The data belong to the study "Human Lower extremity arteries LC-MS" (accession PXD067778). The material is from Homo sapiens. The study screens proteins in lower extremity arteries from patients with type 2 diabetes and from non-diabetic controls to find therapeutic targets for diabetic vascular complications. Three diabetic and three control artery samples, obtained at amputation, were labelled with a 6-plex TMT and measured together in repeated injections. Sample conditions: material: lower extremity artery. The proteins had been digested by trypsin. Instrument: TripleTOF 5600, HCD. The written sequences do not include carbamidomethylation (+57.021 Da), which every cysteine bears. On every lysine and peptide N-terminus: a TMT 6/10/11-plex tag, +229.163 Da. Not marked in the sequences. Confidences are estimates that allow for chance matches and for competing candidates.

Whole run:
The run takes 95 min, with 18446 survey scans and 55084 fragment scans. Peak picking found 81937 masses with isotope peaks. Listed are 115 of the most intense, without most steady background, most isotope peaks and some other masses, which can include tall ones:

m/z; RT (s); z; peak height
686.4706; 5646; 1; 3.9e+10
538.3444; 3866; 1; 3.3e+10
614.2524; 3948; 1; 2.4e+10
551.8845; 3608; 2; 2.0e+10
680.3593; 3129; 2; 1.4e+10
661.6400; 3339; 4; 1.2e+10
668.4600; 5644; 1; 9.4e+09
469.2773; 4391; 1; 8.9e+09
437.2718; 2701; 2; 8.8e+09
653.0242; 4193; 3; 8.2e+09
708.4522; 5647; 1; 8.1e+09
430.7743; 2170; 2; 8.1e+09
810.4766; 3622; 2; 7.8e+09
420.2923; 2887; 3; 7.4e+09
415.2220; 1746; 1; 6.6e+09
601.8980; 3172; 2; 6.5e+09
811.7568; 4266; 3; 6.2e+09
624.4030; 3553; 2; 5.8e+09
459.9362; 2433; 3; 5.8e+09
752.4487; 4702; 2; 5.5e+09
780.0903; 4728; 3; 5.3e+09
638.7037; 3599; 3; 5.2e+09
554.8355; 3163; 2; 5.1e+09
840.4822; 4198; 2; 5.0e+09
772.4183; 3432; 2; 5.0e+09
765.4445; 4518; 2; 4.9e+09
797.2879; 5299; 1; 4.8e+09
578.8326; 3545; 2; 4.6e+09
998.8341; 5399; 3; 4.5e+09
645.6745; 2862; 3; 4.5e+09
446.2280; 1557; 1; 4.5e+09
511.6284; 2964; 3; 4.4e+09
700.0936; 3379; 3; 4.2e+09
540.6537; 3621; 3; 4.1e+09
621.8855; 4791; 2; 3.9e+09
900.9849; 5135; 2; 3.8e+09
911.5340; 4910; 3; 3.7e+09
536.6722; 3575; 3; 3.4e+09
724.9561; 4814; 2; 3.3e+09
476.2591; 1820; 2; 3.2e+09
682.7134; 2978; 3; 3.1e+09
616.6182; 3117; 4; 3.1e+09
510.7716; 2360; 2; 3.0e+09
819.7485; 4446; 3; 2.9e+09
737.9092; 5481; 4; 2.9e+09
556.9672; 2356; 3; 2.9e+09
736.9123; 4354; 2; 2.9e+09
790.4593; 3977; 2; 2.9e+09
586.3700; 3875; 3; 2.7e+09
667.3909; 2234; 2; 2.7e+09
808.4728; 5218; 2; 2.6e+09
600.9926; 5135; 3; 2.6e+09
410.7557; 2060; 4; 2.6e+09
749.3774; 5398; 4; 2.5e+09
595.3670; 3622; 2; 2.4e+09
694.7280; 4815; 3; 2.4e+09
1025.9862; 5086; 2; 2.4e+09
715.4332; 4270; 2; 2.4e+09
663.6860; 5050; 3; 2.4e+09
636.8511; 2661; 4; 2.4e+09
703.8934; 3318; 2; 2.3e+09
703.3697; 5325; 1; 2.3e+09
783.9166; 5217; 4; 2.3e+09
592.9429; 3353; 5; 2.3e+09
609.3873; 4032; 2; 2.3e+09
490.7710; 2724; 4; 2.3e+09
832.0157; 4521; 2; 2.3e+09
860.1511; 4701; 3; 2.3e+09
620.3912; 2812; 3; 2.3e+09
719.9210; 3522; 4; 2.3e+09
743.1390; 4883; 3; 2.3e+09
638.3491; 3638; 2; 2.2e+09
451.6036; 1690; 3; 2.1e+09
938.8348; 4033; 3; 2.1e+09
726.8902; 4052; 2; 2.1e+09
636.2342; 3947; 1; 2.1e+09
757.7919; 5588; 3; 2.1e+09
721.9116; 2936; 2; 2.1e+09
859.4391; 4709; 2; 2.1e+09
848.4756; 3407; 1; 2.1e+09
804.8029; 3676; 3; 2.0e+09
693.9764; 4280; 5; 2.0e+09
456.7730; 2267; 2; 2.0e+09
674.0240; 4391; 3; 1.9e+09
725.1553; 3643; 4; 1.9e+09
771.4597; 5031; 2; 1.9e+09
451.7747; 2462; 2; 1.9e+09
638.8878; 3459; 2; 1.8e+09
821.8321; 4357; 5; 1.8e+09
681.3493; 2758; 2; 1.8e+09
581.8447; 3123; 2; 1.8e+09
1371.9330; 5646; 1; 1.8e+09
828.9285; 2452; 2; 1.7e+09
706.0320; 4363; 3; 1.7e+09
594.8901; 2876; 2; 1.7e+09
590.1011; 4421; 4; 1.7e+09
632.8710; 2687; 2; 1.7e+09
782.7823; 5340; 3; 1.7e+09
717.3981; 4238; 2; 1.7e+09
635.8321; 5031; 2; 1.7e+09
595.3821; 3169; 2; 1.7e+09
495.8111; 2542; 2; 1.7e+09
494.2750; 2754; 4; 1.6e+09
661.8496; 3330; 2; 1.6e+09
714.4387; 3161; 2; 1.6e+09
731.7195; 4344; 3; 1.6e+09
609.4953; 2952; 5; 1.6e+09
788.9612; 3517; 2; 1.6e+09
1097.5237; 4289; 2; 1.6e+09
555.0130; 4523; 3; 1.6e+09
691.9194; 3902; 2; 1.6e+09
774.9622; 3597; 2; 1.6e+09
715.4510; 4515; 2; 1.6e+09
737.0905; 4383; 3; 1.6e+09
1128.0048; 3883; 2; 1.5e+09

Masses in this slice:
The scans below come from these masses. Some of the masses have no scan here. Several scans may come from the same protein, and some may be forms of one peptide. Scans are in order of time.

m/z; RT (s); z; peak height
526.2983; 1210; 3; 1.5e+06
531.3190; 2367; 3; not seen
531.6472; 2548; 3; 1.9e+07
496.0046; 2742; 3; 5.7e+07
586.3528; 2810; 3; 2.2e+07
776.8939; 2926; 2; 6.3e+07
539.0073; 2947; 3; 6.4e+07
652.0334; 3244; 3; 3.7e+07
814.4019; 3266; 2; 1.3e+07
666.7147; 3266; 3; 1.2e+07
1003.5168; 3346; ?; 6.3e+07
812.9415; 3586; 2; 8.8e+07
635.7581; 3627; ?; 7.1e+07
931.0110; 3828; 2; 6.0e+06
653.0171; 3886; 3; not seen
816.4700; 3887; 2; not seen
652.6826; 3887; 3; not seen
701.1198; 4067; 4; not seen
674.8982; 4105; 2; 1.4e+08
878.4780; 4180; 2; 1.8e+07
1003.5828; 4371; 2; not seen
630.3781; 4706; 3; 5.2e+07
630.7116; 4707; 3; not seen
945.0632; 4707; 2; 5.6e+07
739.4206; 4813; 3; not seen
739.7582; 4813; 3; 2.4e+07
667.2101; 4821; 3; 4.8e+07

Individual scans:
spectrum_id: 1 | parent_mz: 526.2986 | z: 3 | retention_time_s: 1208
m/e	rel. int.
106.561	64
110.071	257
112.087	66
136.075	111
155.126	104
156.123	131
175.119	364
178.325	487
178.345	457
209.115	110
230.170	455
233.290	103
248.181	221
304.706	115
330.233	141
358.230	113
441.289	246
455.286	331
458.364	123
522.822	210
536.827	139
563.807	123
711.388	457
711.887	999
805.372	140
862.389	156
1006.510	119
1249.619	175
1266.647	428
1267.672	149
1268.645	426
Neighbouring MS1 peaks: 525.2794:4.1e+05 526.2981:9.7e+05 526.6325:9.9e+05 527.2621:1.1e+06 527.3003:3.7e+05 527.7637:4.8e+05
Match: QKGHYIGCR (prob. 0.90)
Fragment assignments: 230.17 = cleaved tag, 175.12 = y(1), 455.29 = b(4) 2+, 110.07 = immonium H, 862.39 = y(7), 330.23 = a(1), 805.37 = y(6), 536.83 = b(5) 2+, 358.23 = b(1), 136.08 = immonium Y, 112.09 = immonium R-NH3

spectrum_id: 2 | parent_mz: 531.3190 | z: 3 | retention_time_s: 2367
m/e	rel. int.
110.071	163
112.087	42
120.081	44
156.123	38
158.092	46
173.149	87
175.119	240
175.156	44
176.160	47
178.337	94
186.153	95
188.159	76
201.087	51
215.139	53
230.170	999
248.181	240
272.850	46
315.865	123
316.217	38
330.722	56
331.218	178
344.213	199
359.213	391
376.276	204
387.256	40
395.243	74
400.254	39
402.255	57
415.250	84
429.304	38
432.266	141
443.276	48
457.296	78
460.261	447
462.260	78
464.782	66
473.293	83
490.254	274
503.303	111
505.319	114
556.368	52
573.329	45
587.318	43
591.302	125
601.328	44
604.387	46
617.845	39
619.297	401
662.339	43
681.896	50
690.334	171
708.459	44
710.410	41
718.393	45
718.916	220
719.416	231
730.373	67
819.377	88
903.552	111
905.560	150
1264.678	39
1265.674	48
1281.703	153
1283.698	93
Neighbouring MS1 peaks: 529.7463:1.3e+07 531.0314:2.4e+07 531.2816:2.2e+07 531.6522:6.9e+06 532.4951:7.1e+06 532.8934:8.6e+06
Match: NAWEKEK (prob. 0.90)
Fragment assignments: 230.17 = cleaved tag, 376.28 = y(1), 344.21 = b(1), 505.32 = y(2), 415.25 = b(2), 730.37 = b(4), 601.33 = b(3), 387.26 = a(2), 316.22 = a(1)

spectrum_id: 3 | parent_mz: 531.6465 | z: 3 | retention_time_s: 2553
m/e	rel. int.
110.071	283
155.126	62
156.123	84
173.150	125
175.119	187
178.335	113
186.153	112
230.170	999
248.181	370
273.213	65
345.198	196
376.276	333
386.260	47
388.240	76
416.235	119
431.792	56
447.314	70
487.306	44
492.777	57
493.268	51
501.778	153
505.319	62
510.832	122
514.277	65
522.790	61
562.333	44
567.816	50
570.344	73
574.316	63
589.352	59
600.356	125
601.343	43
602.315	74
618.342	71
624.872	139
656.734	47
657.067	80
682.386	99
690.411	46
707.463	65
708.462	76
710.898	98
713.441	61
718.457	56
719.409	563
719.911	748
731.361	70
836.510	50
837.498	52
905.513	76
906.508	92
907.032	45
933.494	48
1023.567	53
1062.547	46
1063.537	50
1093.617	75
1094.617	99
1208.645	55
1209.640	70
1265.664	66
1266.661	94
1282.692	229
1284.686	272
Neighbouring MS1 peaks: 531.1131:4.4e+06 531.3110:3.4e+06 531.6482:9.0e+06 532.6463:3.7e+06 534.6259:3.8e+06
Match: DAWEKEK (prob. 0.99)
Fragment assignments: 230.17 = cleaved tag, 376.28 = y(1), 345.20 = b(1), 624.87 = y(6) 2+, 416.24 = b(2), 388.24 = a(2), 602.32 = b(3), 731.36 = b(4), 574.32 = a(3), 505.32 = y(2), 589.35 = y(5) 2+, 431.79 = y(3) 2+, 487.31 = y(2)-H2O

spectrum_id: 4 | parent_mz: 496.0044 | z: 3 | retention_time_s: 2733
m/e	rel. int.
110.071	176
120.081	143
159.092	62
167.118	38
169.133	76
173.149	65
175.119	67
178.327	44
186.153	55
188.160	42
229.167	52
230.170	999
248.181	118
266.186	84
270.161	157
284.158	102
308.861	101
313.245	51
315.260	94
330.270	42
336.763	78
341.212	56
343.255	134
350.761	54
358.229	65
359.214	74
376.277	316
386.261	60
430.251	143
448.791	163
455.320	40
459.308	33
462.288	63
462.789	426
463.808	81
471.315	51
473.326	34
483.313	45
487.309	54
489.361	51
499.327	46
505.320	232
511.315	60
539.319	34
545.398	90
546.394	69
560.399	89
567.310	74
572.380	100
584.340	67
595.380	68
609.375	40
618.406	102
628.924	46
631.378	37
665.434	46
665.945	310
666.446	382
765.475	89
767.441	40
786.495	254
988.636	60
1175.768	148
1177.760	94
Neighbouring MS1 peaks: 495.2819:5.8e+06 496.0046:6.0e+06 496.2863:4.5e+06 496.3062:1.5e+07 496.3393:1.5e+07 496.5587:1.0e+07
Match: IKPEALK (prob. 0.99)
Fragment assignments: 230.17 = cleaved tag, 376.28 = y(1), 786.50 = y(5), 343.26 = b(1), 572.38 = y(6) 2+, 315.26 = a(1), 560.40 = y(3), 463.81 = b(4) 2+, 350.76 = b(2) 2+, 489.36 = y(2), 499.33 = b(5) 2+

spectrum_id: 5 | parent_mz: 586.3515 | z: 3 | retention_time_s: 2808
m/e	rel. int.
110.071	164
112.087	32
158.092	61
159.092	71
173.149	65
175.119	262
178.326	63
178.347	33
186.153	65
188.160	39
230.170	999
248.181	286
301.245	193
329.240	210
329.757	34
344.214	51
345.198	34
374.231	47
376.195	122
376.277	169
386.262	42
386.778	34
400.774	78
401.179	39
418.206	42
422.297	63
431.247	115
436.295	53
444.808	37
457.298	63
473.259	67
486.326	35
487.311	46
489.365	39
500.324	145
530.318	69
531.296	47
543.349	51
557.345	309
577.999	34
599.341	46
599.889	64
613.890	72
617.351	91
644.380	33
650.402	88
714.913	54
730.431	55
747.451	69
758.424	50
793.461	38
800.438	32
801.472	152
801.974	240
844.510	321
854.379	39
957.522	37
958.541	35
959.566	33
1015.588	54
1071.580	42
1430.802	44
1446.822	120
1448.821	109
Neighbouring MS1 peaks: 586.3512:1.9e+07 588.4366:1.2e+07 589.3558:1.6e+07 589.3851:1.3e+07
Match: VKNAQNLLNER (prob. 0.99)
Fragment assignments: 230.17 = cleaved tag, 557.35 = b(6) 2+, 175.12 = y(1), 329.24 = b(1), 301.25 = a(1), 500.32 = b(5) 2+, 400.77 = b(3) 2+, 613.89 = b(7) 2+, 158.09 = y(1)-NH3, 714.91 = y(10) 2+, 436.30 = b(4) 2+, 543.35 = int(KNA), 758.42 = y(6), 531.30 = y(4), 418.21 = y(3), 401.18 = y(3)-NH3, 957.52 = y(8), 644.38 = y(5), 112.09 = immonium R-NH3

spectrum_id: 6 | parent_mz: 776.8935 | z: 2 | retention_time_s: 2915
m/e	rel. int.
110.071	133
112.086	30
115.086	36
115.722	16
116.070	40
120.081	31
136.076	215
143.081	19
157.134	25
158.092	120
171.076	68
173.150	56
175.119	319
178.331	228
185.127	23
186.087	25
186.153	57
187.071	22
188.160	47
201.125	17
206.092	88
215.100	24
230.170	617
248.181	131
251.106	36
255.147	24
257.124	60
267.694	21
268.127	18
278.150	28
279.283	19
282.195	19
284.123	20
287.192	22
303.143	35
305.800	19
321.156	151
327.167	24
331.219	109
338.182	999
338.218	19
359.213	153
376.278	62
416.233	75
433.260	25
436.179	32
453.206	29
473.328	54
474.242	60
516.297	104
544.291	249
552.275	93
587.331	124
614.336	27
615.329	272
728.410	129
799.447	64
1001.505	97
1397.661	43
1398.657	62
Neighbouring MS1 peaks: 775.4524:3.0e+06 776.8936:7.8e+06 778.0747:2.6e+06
Match: EGQALASDVDYR (prob. 0.99)
Fragment assignments: 338.18 = y(2), 230.17 = cleaved tag, 175.12 = y(1), 615.33 = b(4), 544.29 = b(3), 136.08 = immonium Y, 359.21 = b(1), 321.16 = y(2)-NH3, 728.41 = b(5), 587.33 = a(4), 158.09 = y(1)-NH3, 331.22 = a(1), 516.30 = a(3), 1001.51 = b(8), 552.28 = y(4), 416.23 = b(2), 799.45 = b(6), 257.12 = int(GQA), 436.18 = y(3)-NH3, 112.09 = immonium R-NH3, 453.21 = y(3), 186.09 = int(GQ), 157.13 = int(AL-CO), 215.10 = int(DV), 185.13 = int(AL)

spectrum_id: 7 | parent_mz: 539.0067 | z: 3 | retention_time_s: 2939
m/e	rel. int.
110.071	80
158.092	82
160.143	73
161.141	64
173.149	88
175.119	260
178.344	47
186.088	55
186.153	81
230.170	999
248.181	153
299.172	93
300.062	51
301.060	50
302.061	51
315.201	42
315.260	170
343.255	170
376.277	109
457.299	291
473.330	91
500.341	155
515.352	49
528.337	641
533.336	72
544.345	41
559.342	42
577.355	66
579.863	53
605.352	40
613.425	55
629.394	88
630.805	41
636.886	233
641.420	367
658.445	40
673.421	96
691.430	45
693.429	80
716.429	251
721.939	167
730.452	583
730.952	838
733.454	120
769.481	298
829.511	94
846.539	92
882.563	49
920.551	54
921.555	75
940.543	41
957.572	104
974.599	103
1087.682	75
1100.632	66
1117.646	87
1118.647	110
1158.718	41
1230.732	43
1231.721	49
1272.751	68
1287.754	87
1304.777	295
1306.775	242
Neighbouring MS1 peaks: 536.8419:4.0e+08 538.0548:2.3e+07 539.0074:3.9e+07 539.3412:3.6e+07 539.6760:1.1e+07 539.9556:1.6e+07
Match: INALQISNKR (prob. 0.99)
Fragment assignments: 230.17 = cleaved tag, 528.34 = b(3), 641.42 = b(4), 769.48 = b(5), 457.30 = b(2), 175.12 = y(1), 716.43 = y(4)-NH3, 636.89 = y(9) 2+, 315.26 = a(1), 343.26 = b(1), 500.34 = a(3), 733.45 = y(4), 957.57 = y(6)-NH3, 974.60 = y(6), 829.51 = y(5)-NH3, 299.17 = int(NAL), 846.54 = y(5), 629.39 = y(3)-NH3, 158.09 = y(1)-NH3, 1087.68 = y(7), 533.34 = p-NH3 3+, 186.09 = int(NA), 613.43 = a(4), 579.86 = y(8) 2+, 515.35 = y(2)-NH3, 882.56 = b(6), 559.34 = int(SNK), 315.20 = y(3)-NH3 2+, 1158.72 = y(8), 544.35 = y(7) 2+

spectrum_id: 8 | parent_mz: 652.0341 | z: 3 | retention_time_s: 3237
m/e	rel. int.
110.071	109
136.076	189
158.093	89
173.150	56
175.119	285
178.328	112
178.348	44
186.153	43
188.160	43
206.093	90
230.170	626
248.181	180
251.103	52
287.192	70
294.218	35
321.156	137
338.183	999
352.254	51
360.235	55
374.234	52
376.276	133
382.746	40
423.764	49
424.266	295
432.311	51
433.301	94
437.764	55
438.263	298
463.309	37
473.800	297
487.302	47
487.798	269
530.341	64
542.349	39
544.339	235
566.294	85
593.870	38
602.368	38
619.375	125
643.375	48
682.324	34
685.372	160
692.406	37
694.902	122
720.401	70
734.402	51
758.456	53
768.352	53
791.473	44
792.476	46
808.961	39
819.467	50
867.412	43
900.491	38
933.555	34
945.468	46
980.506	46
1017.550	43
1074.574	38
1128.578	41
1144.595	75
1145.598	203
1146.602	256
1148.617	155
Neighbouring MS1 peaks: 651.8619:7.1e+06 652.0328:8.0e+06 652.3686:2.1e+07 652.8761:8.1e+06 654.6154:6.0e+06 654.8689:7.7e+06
Match: KCQVLVSDIDYR (prob. 0.99)
Fragment assignments: 338.18 = y(2), 230.17 = cleaved tag, 438.26 = b(3) 2+, 175.12 = y(1), 487.80 = b(4) 2+, 544.34 = b(5) 2+, 136.08 = immonium Y, 321.16 = y(2)-NH3, 694.90 = b(8) 2+, 158.09 = y(1)-NH3, 566.29 = y(4), 768.35 = y(6), 374.23 = b(2) 2+, 980.51 = y(8), 808.96 = b(10) 2+, 593.87 = b(6) 2+, 294.22 = b(1) 2+

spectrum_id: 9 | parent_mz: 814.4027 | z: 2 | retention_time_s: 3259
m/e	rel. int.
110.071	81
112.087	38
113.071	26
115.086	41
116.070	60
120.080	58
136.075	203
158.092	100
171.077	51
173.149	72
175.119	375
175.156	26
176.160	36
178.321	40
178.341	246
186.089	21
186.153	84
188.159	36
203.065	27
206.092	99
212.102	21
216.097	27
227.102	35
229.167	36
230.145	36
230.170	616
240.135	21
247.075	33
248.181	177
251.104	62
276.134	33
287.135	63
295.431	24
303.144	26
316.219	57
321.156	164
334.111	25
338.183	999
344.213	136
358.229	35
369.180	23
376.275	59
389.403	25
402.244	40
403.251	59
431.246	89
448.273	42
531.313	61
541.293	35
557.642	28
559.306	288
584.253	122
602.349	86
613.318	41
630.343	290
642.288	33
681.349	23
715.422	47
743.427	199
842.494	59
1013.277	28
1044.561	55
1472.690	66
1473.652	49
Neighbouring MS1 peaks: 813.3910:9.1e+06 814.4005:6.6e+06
Match: NSQALVSDMDYR (prob. 0.99)
Fragment assignments: 338.18 = y(2), 230.17 = cleaved tag, 175.12 = y(1), 630.34 = b(4), 559.31 = b(3), 136.08 = immonium Y, 743.43 = b(5), 321.16 = y(2)-NH3, 344.21 = b(1), 584.25 = y(4), 158.09 = y(1)-NH3, 431.25 = b(2), 602.35 = a(4), 287.14 = int(SQA), 531.31 = a(3), 403.25 = a(2), 842.49 = b(6), 316.22 = a(1), 1044.56 = b(8), 613.32 = b(4)-NH3, 112.09 = immonium R-NH3, 541.29 = b(3)-H2O, 247.08 = int(DM), 203.07 = int(SD), 216.10 = int(SQ)

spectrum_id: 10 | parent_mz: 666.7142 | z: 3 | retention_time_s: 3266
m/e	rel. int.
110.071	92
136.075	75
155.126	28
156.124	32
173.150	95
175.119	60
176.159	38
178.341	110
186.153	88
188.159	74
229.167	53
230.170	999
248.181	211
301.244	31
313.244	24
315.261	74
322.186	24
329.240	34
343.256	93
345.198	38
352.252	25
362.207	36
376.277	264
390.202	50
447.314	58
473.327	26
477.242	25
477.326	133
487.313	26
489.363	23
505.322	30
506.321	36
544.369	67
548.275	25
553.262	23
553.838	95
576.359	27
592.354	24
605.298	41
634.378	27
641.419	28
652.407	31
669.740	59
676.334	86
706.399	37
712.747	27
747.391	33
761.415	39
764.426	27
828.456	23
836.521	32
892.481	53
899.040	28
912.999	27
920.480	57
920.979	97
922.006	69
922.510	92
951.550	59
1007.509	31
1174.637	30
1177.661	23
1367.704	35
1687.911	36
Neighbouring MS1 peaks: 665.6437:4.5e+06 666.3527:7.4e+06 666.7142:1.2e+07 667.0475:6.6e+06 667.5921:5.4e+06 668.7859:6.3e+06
Match: LYQKDWNDTK (prob. 0.99)
Fragment assignments: 230.17 = cleaved tag, 376.28 = y(1), 477.33 = y(2), 553.84 = b(5) 2+, 343.26 = b(1), 136.08 = immonium Y, 315.26 = a(1), 892.48 = y(5), 761.42 = b(8) 2+, 706.40 = y(4), 506.32 = b(2), 1007.51 = y(6), 634.38 = b(3), 487.31 = b(4)-H2O 2+, 592.35 = y(3), 828.46 = y(9) 2+

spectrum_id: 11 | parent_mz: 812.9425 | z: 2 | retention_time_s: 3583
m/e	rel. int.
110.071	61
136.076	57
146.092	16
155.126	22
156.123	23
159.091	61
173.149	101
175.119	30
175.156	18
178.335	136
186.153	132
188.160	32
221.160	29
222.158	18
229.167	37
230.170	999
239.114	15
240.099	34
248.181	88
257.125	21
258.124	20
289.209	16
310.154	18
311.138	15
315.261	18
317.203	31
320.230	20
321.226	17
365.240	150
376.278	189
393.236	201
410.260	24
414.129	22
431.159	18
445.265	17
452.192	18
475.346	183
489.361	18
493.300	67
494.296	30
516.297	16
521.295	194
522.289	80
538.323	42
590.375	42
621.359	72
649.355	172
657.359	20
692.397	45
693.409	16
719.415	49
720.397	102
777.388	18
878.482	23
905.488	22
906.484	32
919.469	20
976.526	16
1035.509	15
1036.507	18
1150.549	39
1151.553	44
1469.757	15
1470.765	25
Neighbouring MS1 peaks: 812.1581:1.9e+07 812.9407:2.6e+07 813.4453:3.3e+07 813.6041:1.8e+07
Match: YQQAWEDVK (prob. 0.99)
Fragment assignments: 230.17 = cleaved tag, 393.24 = b(1), 521.30 = b(2), 376.28 = y(1), 475.35 = y(2), 649.36 = b(3), 365.24 = a(1), 720.40 = b(4), 621.36 = a(3), 493.30 = a(2), 159.09 = immonium W, 136.08 = immonium Y, 719.42 = y(4), 692.40 = a(4), 1151.55 = b(7) isotope, 590.38 = y(3), 1150.55 = b(7), 906.48 = b(5), 878.48 = a(5), 905.49 = y(5), 1036.51 = b(6) isotope, 431.16 = int(WED), 976.53 = y(6), 1035.51 = b(6)

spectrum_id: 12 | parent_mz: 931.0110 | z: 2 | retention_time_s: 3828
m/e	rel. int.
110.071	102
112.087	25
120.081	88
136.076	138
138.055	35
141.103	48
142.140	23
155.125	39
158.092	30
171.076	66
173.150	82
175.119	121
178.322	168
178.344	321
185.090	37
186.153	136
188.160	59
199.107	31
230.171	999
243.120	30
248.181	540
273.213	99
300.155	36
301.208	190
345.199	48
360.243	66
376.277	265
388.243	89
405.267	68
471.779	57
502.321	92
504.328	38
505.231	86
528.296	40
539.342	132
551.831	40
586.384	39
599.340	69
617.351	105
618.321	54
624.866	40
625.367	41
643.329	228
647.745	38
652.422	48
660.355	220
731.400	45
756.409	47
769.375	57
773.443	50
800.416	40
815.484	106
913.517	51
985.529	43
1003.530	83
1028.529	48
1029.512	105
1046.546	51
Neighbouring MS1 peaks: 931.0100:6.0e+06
Match: ASR[Deamidated]DIASDYLYK (prob. 0.75)
Fragment assignments: 230.17 = cleaved tag, 376.28 = y(1), 643.33 = b(4)-NH3, 660.36 = b(4), 301.21 = b(1), 136.08 = immonium Y, 539.34 = y(2), 815.48 = y(4), 1029.51 = b(8)-NH3, 273.21 = a(1), 388.24 = b(2), 360.24 = a(2), 1046.55 = b(8), 773.44 = b(5), 652.42 = y(3), 1028.53 = b(8)-H2O, 756.41 = b(5)-NH3, 528.30 = b(3)-NH3, 300.16 = int(DIA)

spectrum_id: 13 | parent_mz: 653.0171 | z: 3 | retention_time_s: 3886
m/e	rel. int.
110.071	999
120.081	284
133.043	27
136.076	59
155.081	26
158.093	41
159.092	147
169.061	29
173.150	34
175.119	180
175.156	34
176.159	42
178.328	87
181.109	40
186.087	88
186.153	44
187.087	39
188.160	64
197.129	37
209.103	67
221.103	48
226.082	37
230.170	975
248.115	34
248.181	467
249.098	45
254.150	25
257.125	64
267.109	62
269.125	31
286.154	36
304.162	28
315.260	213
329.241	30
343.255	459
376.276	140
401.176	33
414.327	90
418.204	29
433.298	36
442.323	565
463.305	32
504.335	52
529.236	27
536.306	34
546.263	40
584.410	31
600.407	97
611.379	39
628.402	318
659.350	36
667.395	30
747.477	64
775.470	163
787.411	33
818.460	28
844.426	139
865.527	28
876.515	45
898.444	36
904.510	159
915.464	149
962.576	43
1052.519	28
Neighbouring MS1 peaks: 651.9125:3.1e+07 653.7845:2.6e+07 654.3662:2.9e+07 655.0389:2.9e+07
Match: LVWFEHAGQIQNER as its M+1 isotope (prob. 0.99)
Fragment assignments: 110.07 = immonium H, 230.17 = cleaved tag, 442.32 = b(2), 343.26 = b(1), 628.40 = b(3), 120.08 = immonium F, 315.26 = a(1), 175.12 = y(1), 775.47 = b(4), 904.51 = b(5), 915.46 = y(8), 159.09 = immonium W, 844.43 = y(7), 600.41 = a(3), 414.33 = a(2), 186.09 = int(GQ), 209.10 = int(HA), 747.48 = a(4), 257.13 = int(AGQ), 267.11 = int(EH), 249.10 = int(EH-H2O), 876.52 = a(5), 158.09 = y(1)-NH3, 181.11 = int(HA-CO), 546.26 = y(4), 286.15 = y(2)-H2O, 898.44 = y(8)-NH3, 659.35 = y(5), 401.18 = y(3)-NH3, 787.41 = y(6), 418.20 = y(3), 304.16 = y(2), 1052.52 = y(9), 529.24 = y(4)-NH3

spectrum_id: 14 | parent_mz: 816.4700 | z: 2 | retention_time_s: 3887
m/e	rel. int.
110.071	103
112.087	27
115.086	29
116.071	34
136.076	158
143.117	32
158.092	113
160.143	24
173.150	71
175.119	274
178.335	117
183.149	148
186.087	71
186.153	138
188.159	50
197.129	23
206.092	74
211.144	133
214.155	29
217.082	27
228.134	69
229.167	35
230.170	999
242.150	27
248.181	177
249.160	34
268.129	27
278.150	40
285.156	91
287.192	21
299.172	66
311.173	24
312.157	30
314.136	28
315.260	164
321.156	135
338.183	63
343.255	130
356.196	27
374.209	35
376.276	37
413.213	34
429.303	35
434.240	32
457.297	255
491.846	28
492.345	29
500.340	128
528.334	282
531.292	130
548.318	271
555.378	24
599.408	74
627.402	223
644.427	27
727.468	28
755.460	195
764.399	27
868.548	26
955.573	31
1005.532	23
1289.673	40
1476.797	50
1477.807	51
Match: INAVQISEPLYR (prob. 0.99)
Fragment assignments: 230.17 = cleaved tag, 528.33 = b(3), 175.12 = y(1), 548.32 = y(4), 457.30 = b(2), 627.40 = b(4), 755.46 = b(5), 315.26 = a(1), 136.08 = immonium Y, 183.15 = int(PL-CO), 321.16 = y(2)-NH3, 211.14 = int(PL), 343.26 = b(1), 531.29 = y(4)-NH3, 500.34 = a(3), 158.09 = y(1)-NH3, 285.16 = int(NAV), 599.41 = a(4), 186.09 = int(NA), 228.13 = int(VQ), 299.17 = int(AVQ), 338.18 = y(2), 1289.67 = y(11), 374.21 = int(PLY), 429.30 = a(2), 413.21 = int(NAVQ), 434.24 = y(3)-NH3, 955.57 = b(7), 214.16 = int(QI-CO), 727.47 = a(5), 314.14 = int(SEP), 112.09 = immonium R-NH3, 217.08 = int(SE), 764.40 = y(6), 242.15 = int(QI), 868.55 = b(6), 1005.53 = y(8)

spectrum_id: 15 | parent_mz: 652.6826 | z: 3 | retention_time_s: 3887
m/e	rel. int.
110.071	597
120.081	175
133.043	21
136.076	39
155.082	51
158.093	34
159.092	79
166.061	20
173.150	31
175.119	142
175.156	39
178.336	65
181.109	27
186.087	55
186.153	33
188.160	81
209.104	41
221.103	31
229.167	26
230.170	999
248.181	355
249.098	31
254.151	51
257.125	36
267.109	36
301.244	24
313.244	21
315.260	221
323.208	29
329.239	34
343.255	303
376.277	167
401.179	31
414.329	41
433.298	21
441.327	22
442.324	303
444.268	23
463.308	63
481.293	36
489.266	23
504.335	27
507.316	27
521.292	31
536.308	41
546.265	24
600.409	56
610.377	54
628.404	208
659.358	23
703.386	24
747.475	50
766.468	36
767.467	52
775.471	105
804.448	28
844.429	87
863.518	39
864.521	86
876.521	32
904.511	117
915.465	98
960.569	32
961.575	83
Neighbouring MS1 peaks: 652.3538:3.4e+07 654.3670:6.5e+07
Match: LVWFEHAGQIQNER (prob. 0.99)
Fragment assignments: 230.17 = cleaved tag, 110.07 = immonium H, 442.32 = b(2), 343.26 = b(1), 315.26 = a(1), 628.40 = b(3), 120.08 = immonium F, 175.12 = y(1), 904.51 = b(5), 775.47 = b(4), 915.47 = y(8), 844.43 = y(7), 159.09 = immonium W, 600.41 = a(3), 186.09 = int(GQ), 747.48 = a(4), 209.10 = int(HA), 414.33 = a(2), 257.13 = int(AGQ), 267.11 = int(EH), 158.09 = y(1)-NH3, 876.52 = a(5), 521.29 = b(6) 2+, 249.10 = int(EH-H2O), 401.18 = y(3)-NH3, 181.11 = int(HA-CO), 546.27 = y(4)

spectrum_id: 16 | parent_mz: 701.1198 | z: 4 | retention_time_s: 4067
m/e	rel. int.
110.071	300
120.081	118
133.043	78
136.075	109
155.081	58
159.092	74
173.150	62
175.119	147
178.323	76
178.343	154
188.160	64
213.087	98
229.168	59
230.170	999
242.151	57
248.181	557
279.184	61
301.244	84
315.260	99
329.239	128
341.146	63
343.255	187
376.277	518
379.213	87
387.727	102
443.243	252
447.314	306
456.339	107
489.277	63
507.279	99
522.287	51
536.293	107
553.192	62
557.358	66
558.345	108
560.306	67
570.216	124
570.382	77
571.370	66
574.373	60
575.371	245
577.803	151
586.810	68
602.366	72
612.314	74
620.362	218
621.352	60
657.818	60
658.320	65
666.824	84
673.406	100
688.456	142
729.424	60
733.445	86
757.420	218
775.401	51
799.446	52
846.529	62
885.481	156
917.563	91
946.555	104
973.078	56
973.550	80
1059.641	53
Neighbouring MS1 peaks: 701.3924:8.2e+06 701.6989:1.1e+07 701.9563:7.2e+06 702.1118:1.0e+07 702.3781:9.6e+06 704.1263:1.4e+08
Match: NYLHQWTCLPDQNDVIQAK (prob. 0.99)
Fragment assignments: 230.17 = cleaved tag, 376.28 = y(1), 447.31 = y(2), 110.07 = immonium H, 443.24 = b(5) 2+, 575.37 = y(3), 620.36 = b(3), 757.42 = b(4), 885.48 = b(5), 577.80 = b(7)-H2O 2+, 688.46 = y(4), 570.22 = int(PDQND), 136.08 = immonium Y, 558.35 = y(3)-NH3, 507.28 = b(2), 213.09 = int(PD), 379.21 = b(4) 2+, 666.82 = b(8) 2+, 133.04 = immonium C(cam), 159.09 = immonium W, 586.81 = b(7) 2+, 557.36 = y(3)-H2O, 658.32 = b(8)-H2O 2+ isotope, 341.15 = int(PDQ), 657.82 = b(8)-H2O 2+, 729.42 = a(4), 242.15 = int(IQ)

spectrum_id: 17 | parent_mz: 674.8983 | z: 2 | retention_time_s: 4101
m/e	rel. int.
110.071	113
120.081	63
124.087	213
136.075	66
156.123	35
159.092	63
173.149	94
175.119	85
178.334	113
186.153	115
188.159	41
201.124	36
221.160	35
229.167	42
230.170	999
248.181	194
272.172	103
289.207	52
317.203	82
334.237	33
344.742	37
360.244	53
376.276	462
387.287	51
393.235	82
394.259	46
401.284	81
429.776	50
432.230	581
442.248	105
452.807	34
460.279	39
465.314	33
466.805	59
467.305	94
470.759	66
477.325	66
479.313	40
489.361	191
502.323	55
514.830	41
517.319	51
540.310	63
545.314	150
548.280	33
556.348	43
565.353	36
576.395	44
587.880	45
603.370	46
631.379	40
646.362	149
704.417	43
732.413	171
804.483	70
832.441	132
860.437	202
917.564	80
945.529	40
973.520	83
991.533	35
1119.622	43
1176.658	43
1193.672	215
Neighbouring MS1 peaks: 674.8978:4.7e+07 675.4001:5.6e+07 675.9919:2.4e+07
Match: SDLEWLK (prob. 0.98)
Fragment assignments: 230.17 = cleaved tag, 432.23 = b(2), 376.28 = y(1), 860.44 = b(5), 489.36 = y(2), 545.31 = b(3), 832.44 = a(5), 973.52 = b(6), 317.20 = b(1), 917.56 = y(5), 804.48 = y(4), 159.09 = immonium W, 289.21 = a(1), 517.32 = a(3), 945.53 = a(6)

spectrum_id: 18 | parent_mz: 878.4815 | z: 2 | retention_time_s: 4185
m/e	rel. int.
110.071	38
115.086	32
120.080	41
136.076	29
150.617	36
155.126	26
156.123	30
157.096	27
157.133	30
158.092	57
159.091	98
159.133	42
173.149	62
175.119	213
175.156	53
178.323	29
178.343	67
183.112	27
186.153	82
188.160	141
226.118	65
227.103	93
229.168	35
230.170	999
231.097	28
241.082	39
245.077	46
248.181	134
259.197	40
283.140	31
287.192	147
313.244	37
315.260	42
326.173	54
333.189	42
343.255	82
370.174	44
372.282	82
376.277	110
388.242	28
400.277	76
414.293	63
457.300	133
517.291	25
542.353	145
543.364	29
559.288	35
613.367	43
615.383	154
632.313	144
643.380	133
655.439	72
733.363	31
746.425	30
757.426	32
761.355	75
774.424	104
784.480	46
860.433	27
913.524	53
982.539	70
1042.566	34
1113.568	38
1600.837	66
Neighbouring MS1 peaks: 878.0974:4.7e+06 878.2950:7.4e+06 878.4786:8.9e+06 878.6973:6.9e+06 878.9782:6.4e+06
Match: GIGWMPQGSPEVLR (prob. 0.90)
Fragment assignments: 230.17 = cleaved tag, 175.12 = y(1), 615.38 = a(4), 287.19 = b(1), 457.30 = b(3), 643.38 = b(4), 774.42 = b(5), 159.09 = immonium W, 372.28 = a(2), 400.28 = b(2), 982.54 = y(9), 158.09 = y(1)-NH3, 326.17 = int(PEV), 370.17 = int(PQGS), 613.37 = y(5), 259.20 = a(1), 1113.57 = y(10), 757.43 = y(7), 283.14 = int(PQG), 746.43 = a(5)

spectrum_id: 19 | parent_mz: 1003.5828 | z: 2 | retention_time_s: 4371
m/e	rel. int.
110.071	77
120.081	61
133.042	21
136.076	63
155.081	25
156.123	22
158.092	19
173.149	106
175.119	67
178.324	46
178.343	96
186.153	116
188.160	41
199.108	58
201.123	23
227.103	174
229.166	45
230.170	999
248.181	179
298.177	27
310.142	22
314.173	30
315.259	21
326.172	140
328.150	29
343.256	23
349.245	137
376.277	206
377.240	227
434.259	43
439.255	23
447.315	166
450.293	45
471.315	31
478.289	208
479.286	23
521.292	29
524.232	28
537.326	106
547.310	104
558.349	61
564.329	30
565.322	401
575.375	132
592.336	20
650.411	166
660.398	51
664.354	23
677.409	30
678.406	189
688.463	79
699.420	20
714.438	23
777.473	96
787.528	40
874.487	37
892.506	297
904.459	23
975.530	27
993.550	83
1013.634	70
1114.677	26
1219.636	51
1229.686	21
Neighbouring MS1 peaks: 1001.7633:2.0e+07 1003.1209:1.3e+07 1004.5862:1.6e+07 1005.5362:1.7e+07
Match: FTSIVDTPEVIQAK (prob. 0.99)
Fragment assignments: 230.17 = cleaved tag, 565.32 = b(3), 892.51 = b(6), 377.24 = b(1), 478.29 = b(2), 376.28 = y(1), 678.41 = b(4), 227.10 = int(PE), 447.32 = y(2), 650.41 = a(4), 326.17 = int(PEV), 349.25 = a(1), 575.38 = y(3), 537.33 = a(3), 547.31 = b(3)-H2O, 777.47 = b(5), 993.55 = b(7), 688.46 = y(4), 1013.63 = y(7), 558.35 = y(3)-NH3, 120.08 = immonium F, 199.11 = int(TP), 1219.64 = b(9), 660.40 = b(4)-H2O, 450.29 = a(2), 787.53 = y(5), 874.49 = b(6)-H2O, 328.15 = int(TPE), 975.53 = b(7)-H2O, 1114.68 = y(8), 439.26 = int(PEVI), 201.12 = int(SI), 310.14 = int(TPE-H2O), 1229.69 = y(9)

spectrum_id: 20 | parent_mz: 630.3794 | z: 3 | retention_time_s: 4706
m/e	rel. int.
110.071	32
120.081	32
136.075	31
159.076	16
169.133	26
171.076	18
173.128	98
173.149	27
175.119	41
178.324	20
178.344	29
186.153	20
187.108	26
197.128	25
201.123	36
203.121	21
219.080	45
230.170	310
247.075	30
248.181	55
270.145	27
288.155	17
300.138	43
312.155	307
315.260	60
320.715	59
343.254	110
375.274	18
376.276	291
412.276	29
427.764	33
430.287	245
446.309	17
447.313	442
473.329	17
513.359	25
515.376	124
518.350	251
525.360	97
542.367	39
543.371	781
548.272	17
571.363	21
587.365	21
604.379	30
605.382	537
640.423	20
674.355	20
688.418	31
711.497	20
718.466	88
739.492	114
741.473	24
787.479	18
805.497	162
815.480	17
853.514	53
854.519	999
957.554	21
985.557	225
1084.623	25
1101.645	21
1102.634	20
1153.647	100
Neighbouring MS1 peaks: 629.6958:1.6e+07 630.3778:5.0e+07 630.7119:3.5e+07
Match: ISIPVDMVSISAAK (prob. 0.99)
Fragment assignments: 854.52 = b(6), 543.37 = b(3), 605.38 = y(4), 447.31 = y(2), 230.17 = cleaved tag, 312.16 = int(PVD), 376.28 = y(1), 518.35 = y(3), 430.29 = b(2), 985.56 = b(7), 805.50 = y(6), 515.38 = a(3), 739.49 = b(5), 343.25 = b(1), 1153.65 = b(9)-H2O, 173.13 = int(SI-CO), 525.36 = b(3)-H2O, 718.47 = y(5), 315.26 = a(1), 219.08 = int(DM-CO), 201.12 = int(SI), 247.08 = int(DM), 412.28 = b(2)-H2O, 270.15 = int(SIS-H2O), 187.11 = int(VS), 169.13 = int(PV-CO), 197.13 = int(PV), 1084.62 = b(8), 640.42 = b(4), 711.50 = a(5), 288.16 = int(SIS), 159.08 = int(SA)

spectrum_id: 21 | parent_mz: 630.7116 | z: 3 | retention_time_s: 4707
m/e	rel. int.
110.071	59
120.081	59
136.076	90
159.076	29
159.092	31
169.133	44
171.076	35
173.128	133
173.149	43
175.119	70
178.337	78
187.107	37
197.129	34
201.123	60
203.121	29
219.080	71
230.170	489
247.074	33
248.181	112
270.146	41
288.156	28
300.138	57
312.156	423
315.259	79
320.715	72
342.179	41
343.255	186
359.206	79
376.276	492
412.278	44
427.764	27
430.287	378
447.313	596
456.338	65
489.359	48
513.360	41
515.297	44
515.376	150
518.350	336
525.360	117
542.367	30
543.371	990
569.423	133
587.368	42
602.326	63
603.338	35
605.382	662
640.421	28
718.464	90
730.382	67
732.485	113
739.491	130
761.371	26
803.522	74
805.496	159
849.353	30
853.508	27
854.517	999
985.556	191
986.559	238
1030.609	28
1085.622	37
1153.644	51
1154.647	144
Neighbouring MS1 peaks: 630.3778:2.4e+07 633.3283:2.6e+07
Match: ISIPVDMVSISAAK as its M+1 isotope (prob. 0.99)
Fragment assignments: 854.52 = b(6), 543.37 = b(3), 605.38 = y(4), 447.31 = y(2), 376.28 = y(1), 230.17 = cleaved tag, 312.16 = int(PVD), 430.29 = b(2), 518.35 = y(3), 986.56 = b(7) isotope, 985.56 = b(7), 343.26 = b(1), 805.50 = y(6), 515.38 = a(3), 1154.65 = b(9)-H2O isotope, 173.13 = int(SI-CO), 739.49 = b(5), 525.36 = b(3)-H2O, 718.46 = y(5), 315.26 = a(1), 219.08 = int(DM-CO), 201.12 = int(SI), 1153.64 = b(9)-H2O, 412.28 = b(2)-H2O, 169.13 = int(PV-CO), 587.37 = y(4)-H2O, 270.15 = int(SIS-H2O), 187.11 = int(VS), 197.13 = int(PV), 247.07 = int(DM), 159.08 = int(SA), 640.42 = b(4), 288.16 = int(SIS)

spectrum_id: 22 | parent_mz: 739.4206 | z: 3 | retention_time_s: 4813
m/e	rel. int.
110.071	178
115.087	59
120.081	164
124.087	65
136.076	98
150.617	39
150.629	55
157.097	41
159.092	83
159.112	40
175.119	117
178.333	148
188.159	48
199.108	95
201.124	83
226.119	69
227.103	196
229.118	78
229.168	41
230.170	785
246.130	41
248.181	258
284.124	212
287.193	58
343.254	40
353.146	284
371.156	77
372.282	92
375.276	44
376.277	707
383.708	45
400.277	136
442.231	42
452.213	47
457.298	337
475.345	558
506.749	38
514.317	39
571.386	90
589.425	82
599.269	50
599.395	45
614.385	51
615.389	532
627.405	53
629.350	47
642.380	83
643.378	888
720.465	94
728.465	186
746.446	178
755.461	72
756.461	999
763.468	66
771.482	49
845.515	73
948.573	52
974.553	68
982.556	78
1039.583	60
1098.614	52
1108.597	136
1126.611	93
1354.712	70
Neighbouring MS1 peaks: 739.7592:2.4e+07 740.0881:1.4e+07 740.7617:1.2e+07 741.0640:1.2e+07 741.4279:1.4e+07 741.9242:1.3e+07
Match: GIGWLPEGSVEVMRVK as its M+1 isotope (prob. 0.90)
Fragment assignments: 756.46 = b(5), 643.38 = b(4), 230.17 = cleaved tag, 376.28 = y(1), 475.35 = y(2), 457.30 = b(3), 284.12 = int(PEG), 227.10 = int(PE), 728.47 = a(5), 1108.60 = b(9)-H2O, 400.28 = b(2), 199.11 = int(PE-CO), 1126.61 = b(9), 372.28 = a(2), 201.12 = int(VE-CO), 159.09 = immonium W, 229.12 = int(VE), 982.56 = b(7), 371.16 = int(PEGS), 1354.71 = b(11), 1039.58 = b(8), 287.19 = b(1), 1098.61 = a(9), 599.27 = int(PEGSVE)

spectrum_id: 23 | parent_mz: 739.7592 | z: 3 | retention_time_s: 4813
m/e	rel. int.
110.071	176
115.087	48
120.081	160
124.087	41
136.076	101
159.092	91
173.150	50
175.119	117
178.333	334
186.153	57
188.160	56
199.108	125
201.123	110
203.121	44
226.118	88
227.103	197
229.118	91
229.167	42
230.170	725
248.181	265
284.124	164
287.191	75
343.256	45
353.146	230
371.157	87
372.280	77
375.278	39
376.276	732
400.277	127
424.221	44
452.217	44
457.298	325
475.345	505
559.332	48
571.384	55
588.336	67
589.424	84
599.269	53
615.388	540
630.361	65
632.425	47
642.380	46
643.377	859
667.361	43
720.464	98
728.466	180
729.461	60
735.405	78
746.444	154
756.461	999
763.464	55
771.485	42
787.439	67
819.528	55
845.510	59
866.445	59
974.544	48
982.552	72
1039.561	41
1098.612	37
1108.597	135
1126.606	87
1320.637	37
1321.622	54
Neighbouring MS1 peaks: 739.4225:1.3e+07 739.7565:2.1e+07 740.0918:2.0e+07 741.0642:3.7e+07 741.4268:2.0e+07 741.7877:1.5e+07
Match: GIGWLPEGSVEVMRVK as its M+2 isotope (prob. 0.90)
Fragment assignments: 756.46 = b(5), 643.38 = b(4), 376.28 = y(1), 230.17 = cleaved tag, 475.35 = y(2), 457.30 = b(3), 227.10 = int(PE), 728.47 = a(5), 284.12 = int(PEG), 1108.60 = b(9)-H2O, 400.28 = b(2), 199.11 = int(PE-CO), 201.12 = int(VE-CO), 229.12 = int(VE), 159.09 = immonium W, 1126.61 = b(9), 371.16 = int(PEGS), 372.28 = a(2), 287.19 = b(1), 982.55 = b(7), 599.27 = int(PEGSVE), 1098.61 = a(9)

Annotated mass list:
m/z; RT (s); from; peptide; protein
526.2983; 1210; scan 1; QKGHYIGCR; NEB
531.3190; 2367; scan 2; NAWEKEK; NEB
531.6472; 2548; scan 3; DAWEKEK; NEB
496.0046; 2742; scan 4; IKPEALK; NEB
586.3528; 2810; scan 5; VKNAQNLLNER; NEB
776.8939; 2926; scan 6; EGQALASDVDYR; NEB
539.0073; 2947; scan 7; INALQISNKR; NEB
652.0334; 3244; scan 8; KCQVLVSDIDYR; NEB
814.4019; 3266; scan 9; NSQALVSDMDYR; NEB
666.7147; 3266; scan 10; LYQKDWNDTK; NEB
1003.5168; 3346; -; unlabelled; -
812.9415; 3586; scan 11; YQQAWEDVK; NEB
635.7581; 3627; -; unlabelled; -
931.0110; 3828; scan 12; ASR[Deamidated]DIASDYLYK (uncertain); NEB, if the peptide is right
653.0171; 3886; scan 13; LVWFEHAGQIQNER as its M+1 isotope; NEB
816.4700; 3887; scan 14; INAVQISEPLYR; NEB
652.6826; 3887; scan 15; LVWFEHAGQIQNER; NEB
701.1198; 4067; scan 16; NYLHQWTCLPDQNDVIQAK; NEB
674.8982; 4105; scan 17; SDLEWLK; NEB
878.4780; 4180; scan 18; GIGWMPQGSPEVLR; NEB
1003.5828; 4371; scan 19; FTSIVDTPEVIQAK; NEB
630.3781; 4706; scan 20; ISIPVDMVSISAAK; NEB
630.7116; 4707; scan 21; ISIPVDMVSISAAK as its M+1 isotope; NEB
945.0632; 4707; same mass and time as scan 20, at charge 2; ISIPVDMVSISAAK; NEB
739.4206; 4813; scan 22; GIGWLPEGSVEVMRVK as its M+1 isotope; NEB
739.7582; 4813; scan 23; GIGWLPEGSVEVMRVK as its M+2 isotope; NEB
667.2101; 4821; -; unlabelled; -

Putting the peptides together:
- Scans 1, 2, 3, 4, 5, 6, 7, 8, 9, 10, 11, 13, 14, 15, 16, 17, 18, 19, 20, 21, 22 and 23: 19 peptides of Nebulin (NEB, P20929). These scans cover residues 4315-4345, 4358-4389, 4393-4432, 4449-4467, 4502-4510, 4544-4569, 4701-4710, 4912-4918, 5580-5593, 5772-5783 and 5974-5987 of its 8525 residues. Scan 12 may belong here too.